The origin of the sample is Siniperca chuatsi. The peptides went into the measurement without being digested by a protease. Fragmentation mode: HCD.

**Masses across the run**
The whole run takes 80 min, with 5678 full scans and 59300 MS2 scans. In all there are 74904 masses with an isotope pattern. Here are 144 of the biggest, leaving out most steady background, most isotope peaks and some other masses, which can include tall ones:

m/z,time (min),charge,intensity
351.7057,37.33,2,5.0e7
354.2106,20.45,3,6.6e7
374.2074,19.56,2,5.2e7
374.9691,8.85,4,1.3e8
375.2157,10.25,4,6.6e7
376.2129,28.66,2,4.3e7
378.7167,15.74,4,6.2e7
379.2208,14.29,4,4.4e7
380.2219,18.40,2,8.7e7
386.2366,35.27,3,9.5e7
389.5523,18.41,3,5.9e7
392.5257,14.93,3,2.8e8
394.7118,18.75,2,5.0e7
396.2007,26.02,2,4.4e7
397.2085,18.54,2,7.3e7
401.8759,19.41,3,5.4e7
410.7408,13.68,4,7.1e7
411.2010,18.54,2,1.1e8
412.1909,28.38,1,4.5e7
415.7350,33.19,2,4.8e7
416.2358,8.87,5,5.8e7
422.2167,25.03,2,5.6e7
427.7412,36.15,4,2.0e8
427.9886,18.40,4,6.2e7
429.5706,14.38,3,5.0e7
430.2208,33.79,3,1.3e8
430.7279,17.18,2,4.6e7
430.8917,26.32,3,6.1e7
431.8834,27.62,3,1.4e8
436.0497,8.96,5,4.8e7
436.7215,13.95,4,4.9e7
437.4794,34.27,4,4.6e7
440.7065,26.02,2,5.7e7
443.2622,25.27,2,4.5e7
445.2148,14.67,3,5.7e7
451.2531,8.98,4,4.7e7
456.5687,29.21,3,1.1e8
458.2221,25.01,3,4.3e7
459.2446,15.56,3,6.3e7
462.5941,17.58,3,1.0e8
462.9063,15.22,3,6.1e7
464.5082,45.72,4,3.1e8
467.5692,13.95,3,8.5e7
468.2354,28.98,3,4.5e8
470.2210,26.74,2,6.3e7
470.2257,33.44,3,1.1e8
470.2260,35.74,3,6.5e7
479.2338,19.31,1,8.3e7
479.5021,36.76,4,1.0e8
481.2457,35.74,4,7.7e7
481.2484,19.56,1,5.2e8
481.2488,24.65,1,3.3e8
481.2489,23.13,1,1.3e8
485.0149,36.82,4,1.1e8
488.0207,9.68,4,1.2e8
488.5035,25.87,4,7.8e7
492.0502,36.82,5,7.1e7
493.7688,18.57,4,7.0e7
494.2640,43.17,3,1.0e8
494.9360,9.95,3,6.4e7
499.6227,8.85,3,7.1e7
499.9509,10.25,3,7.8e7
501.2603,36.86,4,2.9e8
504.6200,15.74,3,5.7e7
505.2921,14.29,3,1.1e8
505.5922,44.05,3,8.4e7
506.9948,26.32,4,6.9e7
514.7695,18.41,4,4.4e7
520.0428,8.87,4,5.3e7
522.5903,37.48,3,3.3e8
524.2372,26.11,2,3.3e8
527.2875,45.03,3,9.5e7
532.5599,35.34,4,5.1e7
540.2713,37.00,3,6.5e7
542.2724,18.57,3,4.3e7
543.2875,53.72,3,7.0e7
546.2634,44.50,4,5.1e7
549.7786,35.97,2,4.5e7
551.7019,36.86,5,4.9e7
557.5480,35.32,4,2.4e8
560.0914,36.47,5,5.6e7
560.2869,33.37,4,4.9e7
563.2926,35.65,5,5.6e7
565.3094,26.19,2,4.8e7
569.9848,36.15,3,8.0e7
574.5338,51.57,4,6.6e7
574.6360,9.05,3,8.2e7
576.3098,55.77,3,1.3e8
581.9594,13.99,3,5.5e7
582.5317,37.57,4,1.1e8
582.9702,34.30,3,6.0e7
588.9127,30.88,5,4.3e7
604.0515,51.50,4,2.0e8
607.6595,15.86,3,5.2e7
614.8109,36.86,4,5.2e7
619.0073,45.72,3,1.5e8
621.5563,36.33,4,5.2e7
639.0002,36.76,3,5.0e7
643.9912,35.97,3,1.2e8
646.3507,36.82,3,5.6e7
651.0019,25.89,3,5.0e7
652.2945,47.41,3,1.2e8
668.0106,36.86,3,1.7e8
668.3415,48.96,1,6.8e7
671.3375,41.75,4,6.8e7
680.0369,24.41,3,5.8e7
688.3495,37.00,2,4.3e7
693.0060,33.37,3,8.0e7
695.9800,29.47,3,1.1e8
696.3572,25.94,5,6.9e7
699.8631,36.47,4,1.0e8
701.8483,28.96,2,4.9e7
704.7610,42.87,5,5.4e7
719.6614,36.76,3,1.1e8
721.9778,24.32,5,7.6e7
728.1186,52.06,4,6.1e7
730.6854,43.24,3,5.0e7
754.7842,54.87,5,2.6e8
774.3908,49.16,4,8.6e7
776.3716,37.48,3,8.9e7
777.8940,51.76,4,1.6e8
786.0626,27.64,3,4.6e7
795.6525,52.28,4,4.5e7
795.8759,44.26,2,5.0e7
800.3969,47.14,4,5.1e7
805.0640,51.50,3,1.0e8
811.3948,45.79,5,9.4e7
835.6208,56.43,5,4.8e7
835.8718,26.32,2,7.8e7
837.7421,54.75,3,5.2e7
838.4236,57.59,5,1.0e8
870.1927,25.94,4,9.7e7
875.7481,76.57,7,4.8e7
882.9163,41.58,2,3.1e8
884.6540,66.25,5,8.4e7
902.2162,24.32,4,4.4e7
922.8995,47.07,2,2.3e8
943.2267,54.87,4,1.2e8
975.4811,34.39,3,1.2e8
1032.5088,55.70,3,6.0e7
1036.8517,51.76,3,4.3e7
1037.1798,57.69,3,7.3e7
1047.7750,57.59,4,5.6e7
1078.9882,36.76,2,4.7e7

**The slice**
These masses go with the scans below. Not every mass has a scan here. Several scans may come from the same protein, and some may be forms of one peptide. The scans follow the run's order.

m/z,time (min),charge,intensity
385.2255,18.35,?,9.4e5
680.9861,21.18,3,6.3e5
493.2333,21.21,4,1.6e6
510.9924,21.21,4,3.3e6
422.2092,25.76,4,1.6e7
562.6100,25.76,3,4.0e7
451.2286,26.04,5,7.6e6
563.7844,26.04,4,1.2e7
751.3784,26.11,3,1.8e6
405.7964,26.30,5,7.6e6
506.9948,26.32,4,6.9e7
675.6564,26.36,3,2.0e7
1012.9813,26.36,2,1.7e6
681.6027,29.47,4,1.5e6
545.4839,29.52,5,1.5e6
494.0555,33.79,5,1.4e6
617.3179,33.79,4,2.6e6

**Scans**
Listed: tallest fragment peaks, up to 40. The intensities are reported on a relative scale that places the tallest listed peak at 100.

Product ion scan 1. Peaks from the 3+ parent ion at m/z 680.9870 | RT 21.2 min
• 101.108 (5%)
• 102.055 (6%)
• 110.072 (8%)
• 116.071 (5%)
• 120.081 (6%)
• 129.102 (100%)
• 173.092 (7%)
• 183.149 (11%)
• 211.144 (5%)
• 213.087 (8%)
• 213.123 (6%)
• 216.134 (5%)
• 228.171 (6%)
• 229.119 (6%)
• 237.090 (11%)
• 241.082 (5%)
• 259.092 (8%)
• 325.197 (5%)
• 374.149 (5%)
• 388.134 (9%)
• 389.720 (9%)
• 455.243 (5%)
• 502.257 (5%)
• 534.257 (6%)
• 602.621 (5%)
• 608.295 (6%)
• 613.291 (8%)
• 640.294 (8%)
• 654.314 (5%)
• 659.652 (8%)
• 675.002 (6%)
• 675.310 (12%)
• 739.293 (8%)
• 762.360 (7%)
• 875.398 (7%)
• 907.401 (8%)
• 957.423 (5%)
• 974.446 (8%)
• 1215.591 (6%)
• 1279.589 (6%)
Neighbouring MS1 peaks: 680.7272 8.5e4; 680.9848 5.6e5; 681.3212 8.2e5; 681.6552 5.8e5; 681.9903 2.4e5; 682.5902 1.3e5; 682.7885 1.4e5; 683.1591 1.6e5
Call: KVEEEFPDLSKHNNHM[Oxidation]A, probability 90%
Source protein: creatine kinase (C7ASM1, Siniperca chuatsi)
Marked peaks:
101.11,a1
102.06,immonium E
110.07,immonium H
120.08,immonium F
173.09,y2-64
211.14,b2-17
228.17,b2
237.09,y2
374.15,y3
388.13,internal EEE
502.26,y9-64^2+
534.26,y9^2+
608.30,y11-64^2+
640.29,y11^2+
659.65,p-64^3+
675.31,p-17^3+
739.29,y6
762.36,b6
875.40,y15-64^2+
907.40,y15^2+
957.42,b8-17
974.45,b8
1215.59,y11-64
1279.59,y11

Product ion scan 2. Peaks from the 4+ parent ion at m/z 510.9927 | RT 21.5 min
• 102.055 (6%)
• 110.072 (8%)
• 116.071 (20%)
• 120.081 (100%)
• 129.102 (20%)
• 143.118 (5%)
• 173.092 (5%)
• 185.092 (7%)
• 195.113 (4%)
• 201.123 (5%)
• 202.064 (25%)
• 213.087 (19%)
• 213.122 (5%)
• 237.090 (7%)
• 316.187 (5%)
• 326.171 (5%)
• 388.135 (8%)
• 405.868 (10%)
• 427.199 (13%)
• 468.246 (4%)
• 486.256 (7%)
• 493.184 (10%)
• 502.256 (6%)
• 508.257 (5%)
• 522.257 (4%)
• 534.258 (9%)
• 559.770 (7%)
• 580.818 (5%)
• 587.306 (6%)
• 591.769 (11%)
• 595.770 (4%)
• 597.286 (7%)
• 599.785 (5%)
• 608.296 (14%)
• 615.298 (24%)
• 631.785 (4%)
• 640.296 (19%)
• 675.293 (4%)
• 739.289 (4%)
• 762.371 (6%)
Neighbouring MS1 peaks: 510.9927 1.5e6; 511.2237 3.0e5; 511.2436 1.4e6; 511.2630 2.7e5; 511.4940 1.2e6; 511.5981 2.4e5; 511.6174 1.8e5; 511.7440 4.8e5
Same neutral mass as scan 1, at another charge and at about the same time. The peaks in common include that scan's b6, y2, y6, y9^2+ and y11^2+.
Call: KVEEEFPDLSKHNNHM[Oxidation]A, probability 90%
Source protein: creatine kinase (C7ASM1, Siniperca chuatsi)
Marked peaks:
102.06,immonium E
110.07,immonium H
120.08,immonium F
173.09,y2-64
185.09,internal PD-28
201.12,internal LS
213.09,internal PD
237.09,y2
326.17,internal PDL
388.14,internal EEE
427.20,y11^3+
468.25,b4-18
486.26,b4
502.26,y9-64^2+
534.26,y9^2+
559.77,y10-64^2+
587.31,a5
591.77,y10^2+
597.29,b5-18
608.30,y11-64^2+
615.30,b5
631.79,y11-17^2+
640.30,y11^2+
675.29,y6-64
739.29,y6
762.37,b6

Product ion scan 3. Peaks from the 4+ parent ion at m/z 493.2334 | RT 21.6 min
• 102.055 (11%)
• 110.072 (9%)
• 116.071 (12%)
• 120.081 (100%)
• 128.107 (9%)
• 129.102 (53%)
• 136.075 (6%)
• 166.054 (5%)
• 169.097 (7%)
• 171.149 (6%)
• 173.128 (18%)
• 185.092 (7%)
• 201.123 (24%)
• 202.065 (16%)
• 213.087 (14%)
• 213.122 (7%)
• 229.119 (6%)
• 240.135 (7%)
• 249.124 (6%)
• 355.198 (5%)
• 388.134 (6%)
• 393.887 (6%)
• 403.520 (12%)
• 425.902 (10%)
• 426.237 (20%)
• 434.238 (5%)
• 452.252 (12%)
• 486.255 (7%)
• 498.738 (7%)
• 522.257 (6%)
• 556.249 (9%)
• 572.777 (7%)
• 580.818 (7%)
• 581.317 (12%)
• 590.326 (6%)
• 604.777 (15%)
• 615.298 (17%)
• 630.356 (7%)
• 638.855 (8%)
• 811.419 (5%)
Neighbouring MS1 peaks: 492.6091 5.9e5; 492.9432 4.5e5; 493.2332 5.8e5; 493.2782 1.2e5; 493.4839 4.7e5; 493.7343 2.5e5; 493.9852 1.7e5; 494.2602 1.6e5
Relative to scan 1, the neutral mass is about 71.03 Da lighter. Shifted by that mass, divided by the ion's charge: scan 1's y2 to 166.05 (y1 here), y9^2+ to 498.74 (y8^2+ here), y11^2+ to 604.78 (y10^2+ here).
Call: KVEEEFPDLSKHNNHM[Oxidation], probability 90%
Source protein: creatine kinase (C7ASM1, Siniperca chuatsi)
Marked peaks:
102.06,immonium E
110.07,immonium H
120.08,immonium F
166.05,y1
388.13,internal EEE
403.52,y10^3+
486.26,b4
498.74,y8^2+
556.25,y9^2+
572.78,y10-64^2+
604.78,y10^2+
615.30,b5

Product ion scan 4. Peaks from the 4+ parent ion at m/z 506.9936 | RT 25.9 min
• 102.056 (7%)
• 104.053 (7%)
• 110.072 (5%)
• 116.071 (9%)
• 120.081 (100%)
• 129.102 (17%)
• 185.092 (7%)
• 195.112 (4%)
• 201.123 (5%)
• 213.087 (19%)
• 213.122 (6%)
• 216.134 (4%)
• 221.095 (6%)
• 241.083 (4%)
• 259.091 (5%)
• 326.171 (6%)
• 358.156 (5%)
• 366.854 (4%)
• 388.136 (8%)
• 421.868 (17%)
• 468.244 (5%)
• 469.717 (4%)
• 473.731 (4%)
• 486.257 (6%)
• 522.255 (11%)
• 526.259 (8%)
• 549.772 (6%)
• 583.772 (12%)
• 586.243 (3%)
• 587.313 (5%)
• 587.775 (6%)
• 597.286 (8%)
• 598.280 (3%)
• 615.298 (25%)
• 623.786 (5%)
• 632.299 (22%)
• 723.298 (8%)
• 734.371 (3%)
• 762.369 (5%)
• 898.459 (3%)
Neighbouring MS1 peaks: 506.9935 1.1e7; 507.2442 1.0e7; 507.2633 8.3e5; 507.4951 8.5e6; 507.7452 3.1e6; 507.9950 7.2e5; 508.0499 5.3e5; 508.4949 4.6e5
Relative to scan 1, the neutral mass is about 15.99 Da lighter. Shared peaks include scan 1's b6. Shifted by that mass, divided by the ion's charge: that scan's y2 to 221.10, y3 to 358.16, y6 to 723.30, y9^2+ to 526.26, y11^2+ to 632.30.
Call: KVEEEFPDLSKHNNHMA, probability 99%
Source protein: creatine kinase (C7ASM1, Siniperca chuatsi)
Marked peaks:
102.06,immonium E
104.05,immonium M
110.07,immonium H
120.08,immonium F
185.09,internal PD-28
201.12,internal LS
213.09,internal PD
216.13,internal SK
221.10,y2
241.08,internal EE-18
259.09,internal EE
326.17,internal PDL
358.16,y3
388.14,internal EEE
421.87,y11^3+
468.24,b4-18
469.72,y8^2+
486.26,b4
526.26,y9^2+
583.77,y10^2+
586.24,y5
597.29,b5-18
615.30,b5
623.79,y11-17^2+
632.30,y11^2+
723.30,y6
734.37,a6
762.37,b6

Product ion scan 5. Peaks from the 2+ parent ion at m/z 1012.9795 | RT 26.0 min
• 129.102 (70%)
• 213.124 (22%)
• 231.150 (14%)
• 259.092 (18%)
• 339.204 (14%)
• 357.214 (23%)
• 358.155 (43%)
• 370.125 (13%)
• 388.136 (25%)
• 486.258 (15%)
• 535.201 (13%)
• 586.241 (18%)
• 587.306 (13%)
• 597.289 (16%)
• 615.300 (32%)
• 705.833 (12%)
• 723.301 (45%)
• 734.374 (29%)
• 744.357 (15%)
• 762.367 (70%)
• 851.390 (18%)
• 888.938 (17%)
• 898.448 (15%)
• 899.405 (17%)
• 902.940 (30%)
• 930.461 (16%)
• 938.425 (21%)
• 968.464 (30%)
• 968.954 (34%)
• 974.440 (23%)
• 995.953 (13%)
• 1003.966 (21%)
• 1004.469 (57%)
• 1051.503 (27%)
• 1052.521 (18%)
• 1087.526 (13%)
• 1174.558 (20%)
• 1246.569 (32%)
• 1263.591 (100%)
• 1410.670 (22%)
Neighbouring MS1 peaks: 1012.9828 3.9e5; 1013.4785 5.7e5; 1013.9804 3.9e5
The same neutral mass as scan 4, at another charge and at about the same time. The peaks in common include scan 4's b4, b5, b6, y3, y5 and y6.
Call: KVEEEFPDLSKHNNHMA, probability 99%
Source protein: creatine kinase (C7ASM1, Siniperca chuatsi)
Marked peaks:
259.09,internal EE
339.20,b3-18
357.21,b3
358.16,y3
370.13,internal EEE-18
388.14,internal EEE
486.26,b4
535.20,internal EEEF
586.24,y5
587.31,a5
597.29,b5-18
615.30,b5
705.83,y12^2+
723.30,y6
734.37,a6
744.36,b6-18
762.37,b6
851.39,y7
899.41,y15^2+
902.94,b15^2+
938.43,y8
968.46,b16^2+
974.44,b8
1003.97,p-18^2+
1004.47,p-17^2+
1051.50,y9
1087.53,b9
1174.56,b10
1246.57,y11-17
1263.59,y11
1410.67,y12

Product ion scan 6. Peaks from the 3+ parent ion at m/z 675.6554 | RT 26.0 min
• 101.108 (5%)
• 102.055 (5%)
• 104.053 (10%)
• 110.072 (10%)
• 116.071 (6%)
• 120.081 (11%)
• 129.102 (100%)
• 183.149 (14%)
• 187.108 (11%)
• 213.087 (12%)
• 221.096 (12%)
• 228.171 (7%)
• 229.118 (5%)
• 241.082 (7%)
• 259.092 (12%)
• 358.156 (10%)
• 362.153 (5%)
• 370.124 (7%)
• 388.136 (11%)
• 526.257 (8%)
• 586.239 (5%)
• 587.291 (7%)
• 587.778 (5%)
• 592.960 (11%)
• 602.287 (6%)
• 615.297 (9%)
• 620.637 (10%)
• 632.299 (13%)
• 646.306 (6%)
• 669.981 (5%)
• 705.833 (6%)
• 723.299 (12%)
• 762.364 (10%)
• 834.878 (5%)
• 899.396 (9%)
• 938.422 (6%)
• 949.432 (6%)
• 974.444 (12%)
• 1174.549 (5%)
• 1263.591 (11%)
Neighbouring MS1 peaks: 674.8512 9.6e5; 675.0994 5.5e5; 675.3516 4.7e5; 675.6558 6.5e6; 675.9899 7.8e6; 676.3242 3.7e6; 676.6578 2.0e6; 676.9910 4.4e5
Same neutral mass as scan 5, in a different charge state and at about the same time. The peaks in common include scan 5's b10, y3, y5, y6, y8, y11, y12^2+ and y15^2+.
Call: KVEEEFPDLSKHNNHMA, probability 99%
Source protein: creatine kinase (C7ASM1, Siniperca chuatsi)
Marked peaks:
101.11,a1
102.06,immonium E
104.05,immonium M
110.07,immonium H
120.08,immonium F
213.09,internal PD
221.10,y2
228.17,b2
229.12,internal VE
241.08,internal EE-18
259.09,internal EE
358.16,y3
362.15,y6^2+
370.12,internal EEE-18
388.14,internal EEE
526.26,y9^2+
586.24,y5
587.78,b10^2+
615.30,b5
632.30,y11^2+
669.98,p-17^3+
705.83,y12^2+
723.30,y6
762.36,b6
834.88,y14^2+
899.40,y15^2+
938.42,y8
974.44,b8
1174.55,b10
1263.59,y11

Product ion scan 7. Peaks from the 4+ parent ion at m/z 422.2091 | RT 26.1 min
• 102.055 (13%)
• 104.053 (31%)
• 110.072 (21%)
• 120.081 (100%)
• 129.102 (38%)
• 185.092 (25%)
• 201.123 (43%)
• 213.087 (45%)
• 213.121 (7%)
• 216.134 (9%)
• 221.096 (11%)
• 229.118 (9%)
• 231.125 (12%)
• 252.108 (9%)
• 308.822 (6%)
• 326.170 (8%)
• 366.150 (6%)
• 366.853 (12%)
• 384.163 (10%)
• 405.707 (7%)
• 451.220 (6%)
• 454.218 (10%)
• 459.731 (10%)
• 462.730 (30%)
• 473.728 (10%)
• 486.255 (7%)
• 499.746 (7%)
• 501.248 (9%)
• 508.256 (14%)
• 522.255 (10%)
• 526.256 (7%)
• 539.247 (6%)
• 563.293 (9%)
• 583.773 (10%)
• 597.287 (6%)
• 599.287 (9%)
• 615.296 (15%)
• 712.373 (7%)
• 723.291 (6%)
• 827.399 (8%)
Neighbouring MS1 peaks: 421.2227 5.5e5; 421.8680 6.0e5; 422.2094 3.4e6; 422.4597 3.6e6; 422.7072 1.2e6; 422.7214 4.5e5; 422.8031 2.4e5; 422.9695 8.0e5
Against scan 6, this peptide measures about 339.14 Da lighter. Recurring here: that scan's b5. Moved by the same mass, divided by the ion's charge: that scan's y6 to 384.16 (y3 here), y8 to 599.29 (y5 here), y11^2+ to 462.73 (y8^2+ here).
Call: KVEEEFPDLSKHNN, probability 99%
Source protein: creatine kinase (C7ASM1, Siniperca chuatsi)
Marked peaks:
102.06,immonium E
110.07,immonium H
120.08,immonium F
308.82,y8^3+
326.17,internal PDL
366.15,y3-18
384.16,y3
454.22,y8-17^2+
462.73,y8^2+
486.26,b4
597.29,b5-18
599.29,y5
615.30,b5
712.37,y6
827.40,y7

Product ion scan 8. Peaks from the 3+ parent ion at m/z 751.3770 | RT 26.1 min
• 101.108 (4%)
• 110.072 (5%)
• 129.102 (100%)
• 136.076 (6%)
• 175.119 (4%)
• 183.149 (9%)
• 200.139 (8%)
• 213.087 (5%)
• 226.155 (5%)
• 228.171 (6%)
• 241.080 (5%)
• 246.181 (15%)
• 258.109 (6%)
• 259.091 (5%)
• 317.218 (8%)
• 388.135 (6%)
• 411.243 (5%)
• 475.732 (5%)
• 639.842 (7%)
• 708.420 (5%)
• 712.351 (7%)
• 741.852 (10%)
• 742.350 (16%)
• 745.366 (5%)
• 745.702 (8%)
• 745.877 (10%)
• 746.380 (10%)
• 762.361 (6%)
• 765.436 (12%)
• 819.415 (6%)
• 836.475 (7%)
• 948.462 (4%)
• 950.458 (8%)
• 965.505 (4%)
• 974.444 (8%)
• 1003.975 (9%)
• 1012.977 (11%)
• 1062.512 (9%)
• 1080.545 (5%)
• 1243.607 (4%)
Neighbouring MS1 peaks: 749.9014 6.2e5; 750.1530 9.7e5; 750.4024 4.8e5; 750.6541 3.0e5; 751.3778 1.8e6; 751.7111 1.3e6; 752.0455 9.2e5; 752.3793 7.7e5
Compared with scan 4, the neutral mass is about 227.16 Da heavier. Shared peaks include scan 4's b6. Shifted by that mass, divided by the ion's charge: scan 4's y6 to 950.46 (y8 here), y9^2+ to 639.84 (y11^2+ here), y11^2+ to 745.88 (y13^2+ here).
Call: KVEEEFPDLSKHNNHMAKV, probability 99%
Source protein: creatine kinase (C7ASM1, Siniperca chuatsi)
Marked peaks:
101.11,a1
110.07,immonium H
228.17,b2
246.18,y2
317.22,y3
388.14,internal EEE
475.73,y8^2+
639.84,y11^2+
745.37,p-18^3+
745.70,p-17^3+
745.88,y13^2+
746.38,y13^2+ M+1
762.36,b6
819.42,y14^2+
948.46,y16^2+
950.46,y8
974.44,b8
1003.98,b17^2+
1012.98,y17^2+
1062.51,y18^2+
Looks chimeric with: QEYDEAGPSIVHR/2 at m/z 750.86, with y1 175.12, b2 258.11, y3 411.24, y7 765.44, y8 836.48, y10 1080.55, y11 1243.61

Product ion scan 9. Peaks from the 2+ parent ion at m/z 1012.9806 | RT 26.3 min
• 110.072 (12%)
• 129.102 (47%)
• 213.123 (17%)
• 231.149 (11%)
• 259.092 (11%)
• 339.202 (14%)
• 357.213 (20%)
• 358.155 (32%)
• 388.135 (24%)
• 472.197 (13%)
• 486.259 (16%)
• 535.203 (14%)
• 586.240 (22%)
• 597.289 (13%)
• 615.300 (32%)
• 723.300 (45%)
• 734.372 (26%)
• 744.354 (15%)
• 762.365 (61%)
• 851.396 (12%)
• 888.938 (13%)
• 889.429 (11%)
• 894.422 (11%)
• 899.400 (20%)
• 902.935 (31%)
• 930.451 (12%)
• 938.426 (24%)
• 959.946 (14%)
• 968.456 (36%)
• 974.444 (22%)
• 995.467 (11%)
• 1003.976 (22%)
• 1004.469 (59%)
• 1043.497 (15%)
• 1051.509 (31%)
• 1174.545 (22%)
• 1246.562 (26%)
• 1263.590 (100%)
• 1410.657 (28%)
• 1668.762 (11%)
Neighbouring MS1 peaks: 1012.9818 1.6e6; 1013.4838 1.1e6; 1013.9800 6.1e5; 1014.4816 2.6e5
Same neutral mass as scan 4, at another charge and at about the same time. The peaks in common include scan 4's b4, b5, b6, y3, y5 and y6.
Call: KVEEEFPDLSKHNNHMA, probability 99%
Source protein: creatine kinase (C7ASM1, Siniperca chuatsi)
Marked peaks:
110.07,immonium H
259.09,internal EE
339.20,b3-18
357.21,b3
358.16,y3
388.14,internal EEE
472.20,y4
486.26,b4
535.20,internal EEEF
586.24,y5
597.29,b5-18
615.30,b5
723.30,y6
734.37,a6
744.35,b6-18
762.37,b6
851.40,y7
894.42,b15-17^2+
899.40,y15^2+
902.94,b15^2+
938.43,y8
959.95,b16-17^2+
968.46,b16^2+
974.44,b8
1003.98,p-18^2+
1004.47,p-17^2+
1051.51,y9
1246.56,y11-17
1263.59,y11
1410.66,y12
1668.76,y14

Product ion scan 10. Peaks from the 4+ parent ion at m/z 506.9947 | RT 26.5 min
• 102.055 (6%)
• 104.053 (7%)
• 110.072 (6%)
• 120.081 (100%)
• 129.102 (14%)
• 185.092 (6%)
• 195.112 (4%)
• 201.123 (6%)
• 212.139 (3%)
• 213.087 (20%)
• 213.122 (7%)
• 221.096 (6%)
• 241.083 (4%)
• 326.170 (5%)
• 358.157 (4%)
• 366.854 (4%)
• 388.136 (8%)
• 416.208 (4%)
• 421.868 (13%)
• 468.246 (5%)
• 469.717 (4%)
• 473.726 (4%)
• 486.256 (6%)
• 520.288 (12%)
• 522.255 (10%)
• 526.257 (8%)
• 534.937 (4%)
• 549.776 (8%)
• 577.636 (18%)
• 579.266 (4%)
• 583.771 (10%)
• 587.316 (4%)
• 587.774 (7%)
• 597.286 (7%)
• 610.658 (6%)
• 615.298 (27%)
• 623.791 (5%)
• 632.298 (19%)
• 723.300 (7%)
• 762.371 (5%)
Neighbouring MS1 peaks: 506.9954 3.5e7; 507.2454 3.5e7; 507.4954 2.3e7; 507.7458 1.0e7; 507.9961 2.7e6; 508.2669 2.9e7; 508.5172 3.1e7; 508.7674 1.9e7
Same neutral mass as scan 9, at another charge and at about the same time. The peaks in common include scan 9's b4, b5, b6, y3 and y6.
Call: KVEEEFPDLSKHNNHMA, probability 99%
Source protein: creatine kinase (C7ASM1, Siniperca chuatsi)
Marked peaks:
102.06,immonium E
104.05,immonium M
110.07,immonium H
120.08,immonium F
185.09,internal PD-28
201.12,internal LS
213.09,internal PD
221.10,y2
326.17,internal PDL
358.16,y3
388.14,internal EEE
421.87,y11^3+
468.25,b4-18
469.72,y8^2+
486.26,b4
526.26,y9^2+
579.27,b10-17^2+
583.77,y10^2+
597.29,b5-18
615.30,b5
623.79,y11-17^2+
632.30,y11^2+
723.30,y6
762.37,b6

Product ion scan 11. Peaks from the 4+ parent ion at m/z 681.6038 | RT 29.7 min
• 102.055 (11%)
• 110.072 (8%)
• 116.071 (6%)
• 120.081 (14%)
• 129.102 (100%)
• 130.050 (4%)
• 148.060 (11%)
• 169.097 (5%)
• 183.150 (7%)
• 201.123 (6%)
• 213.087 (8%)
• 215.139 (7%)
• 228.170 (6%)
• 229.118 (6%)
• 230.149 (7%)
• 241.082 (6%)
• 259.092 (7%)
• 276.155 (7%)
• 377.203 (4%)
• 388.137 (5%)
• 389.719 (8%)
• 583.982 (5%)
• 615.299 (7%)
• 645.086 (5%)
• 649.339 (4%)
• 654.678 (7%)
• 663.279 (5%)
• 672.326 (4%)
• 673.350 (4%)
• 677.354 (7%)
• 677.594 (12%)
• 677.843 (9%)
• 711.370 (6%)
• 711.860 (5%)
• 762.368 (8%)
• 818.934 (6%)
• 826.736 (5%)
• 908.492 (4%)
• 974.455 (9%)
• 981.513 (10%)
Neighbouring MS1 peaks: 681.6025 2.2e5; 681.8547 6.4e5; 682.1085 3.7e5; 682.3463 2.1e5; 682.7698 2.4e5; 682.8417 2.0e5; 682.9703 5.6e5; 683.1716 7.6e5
Against scan 8, the neutral mass is about 471.28 Da heavier. The peaks in common include scan 8's b2, b6 and b8. Shifted by that mass, divided by the ion's charge: that scan's y8^2+ to 711.37 (y12^2+ here), y13^2+ to 981.51 (y17^2+ here).
Call: KVEEEFPDLSKHNNHMAKVLTKE, probability 90%
Source protein: creatine kinase (C7ASM1, Siniperca chuatsi)
Marked peaks:
102.06,immonium E
110.07,immonium H
120.08,immonium F
130.05,y1-18
148.06,y1
228.17,b2
276.16,y2
377.20,y3
388.14,internal EEE
583.98,y15^3+
615.30,b5
654.68,y17^3+
711.37,y12^2+
762.37,b6
818.93,y14^2+
974.46,b8
981.51,y17^2+

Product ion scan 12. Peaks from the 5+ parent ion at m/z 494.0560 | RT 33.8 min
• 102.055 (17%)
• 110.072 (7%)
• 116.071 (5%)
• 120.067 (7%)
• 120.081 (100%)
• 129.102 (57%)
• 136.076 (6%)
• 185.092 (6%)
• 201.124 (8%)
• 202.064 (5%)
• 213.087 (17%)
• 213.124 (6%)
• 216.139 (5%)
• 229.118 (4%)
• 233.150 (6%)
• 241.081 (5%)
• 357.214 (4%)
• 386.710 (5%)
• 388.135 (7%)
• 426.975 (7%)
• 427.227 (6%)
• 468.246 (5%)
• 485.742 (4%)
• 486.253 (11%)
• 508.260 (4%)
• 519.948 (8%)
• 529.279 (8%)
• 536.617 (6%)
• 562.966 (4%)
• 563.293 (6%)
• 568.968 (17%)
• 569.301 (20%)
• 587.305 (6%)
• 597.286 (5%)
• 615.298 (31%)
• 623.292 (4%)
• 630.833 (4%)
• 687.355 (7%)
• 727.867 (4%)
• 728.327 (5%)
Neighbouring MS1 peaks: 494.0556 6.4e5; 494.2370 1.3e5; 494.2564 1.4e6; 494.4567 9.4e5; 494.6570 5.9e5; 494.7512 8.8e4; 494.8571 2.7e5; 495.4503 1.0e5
Against scan 10, the neutral mass is about 441.29 Da heavier. Recurring here: that scan's b4 and b5. Shifted by that mass, divided by the ion's charge: scan 10's y11^3+ to 568.97 (y15^3+ here).
Call: KVEEEFPDLSKHNNHMAKVLT, probability 90%
Source protein: creatine kinase (C7ASM1, Siniperca chuatsi)
Marked peaks:
102.06,y1-18
110.07,immonium H
120.07,y1
120.08,immonium F
185.09,internal PD-28
201.12,internal LS
213.09,internal PD
229.12,internal VE
233.15,y2
357.21,b3
388.14,internal EEE
468.25,b4-18
486.25,b4
536.62,y14^3+
568.97,y15^3+
569.30,y15^3+ M+1
587.31,a5
597.29,b5-18
615.30,b5

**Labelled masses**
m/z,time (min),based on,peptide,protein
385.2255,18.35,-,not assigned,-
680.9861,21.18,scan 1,KVEEEFPDLSKHNNHM[Oxidation]A,creatine kinase (C7ASM1)
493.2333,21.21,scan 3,KVEEEFPDLSKHNNHM[Oxidation],creatine kinase (C7ASM1)
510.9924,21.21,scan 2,KVEEEFPDLSKHNNHM[Oxidation]A,creatine kinase (C7ASM1)
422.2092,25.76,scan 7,KVEEEFPDLSKHNN,creatine kinase (C7ASM1)
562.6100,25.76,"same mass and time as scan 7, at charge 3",KVEEEFPDLSKHNN,creatine kinase (C7ASM1)
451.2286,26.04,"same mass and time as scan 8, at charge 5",KVEEEFPDLSKHNNHMAKV,creatine kinase (C7ASM1)
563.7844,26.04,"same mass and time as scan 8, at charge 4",KVEEEFPDLSKHNNHMAKV,creatine kinase (C7ASM1)
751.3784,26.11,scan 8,KVEEEFPDLSKHNNHMAKV,creatine kinase (C7ASM1)
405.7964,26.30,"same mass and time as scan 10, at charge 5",KVEEEFPDLSKHNNHMA,creatine kinase (C7ASM1)
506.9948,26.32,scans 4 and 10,KVEEEFPDLSKHNNHMA,creatine kinase (C7ASM1)
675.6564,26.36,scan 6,KVEEEFPDLSKHNNHMA,creatine kinase (C7ASM1)
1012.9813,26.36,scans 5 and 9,KVEEEFPDLSKHNNHMA,creatine kinase (C7ASM1)
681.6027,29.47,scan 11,KVEEEFPDLSKHNNHMAKVLTKE,creatine kinase (C7ASM1)
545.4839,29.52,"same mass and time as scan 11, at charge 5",KVEEEFPDLSKHNNHMAKVLTKE,creatine kinase (C7ASM1)
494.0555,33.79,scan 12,KVEEEFPDLSKHNNHMAKVLT,creatine kinase (C7ASM1)
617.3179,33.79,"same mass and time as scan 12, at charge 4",KVEEEFPDLSKHNNHMAKVLT,creatine kinase (C7ASM1)

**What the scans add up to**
- Scans 1, 2, 3, 4, 5, 6, 7, 8, 9, 10, 11 and 12: 6 peptides of creatine kinase (C7ASM1, Siniperca chuatsi). These scans cover residues 15-37 of its 381 residues.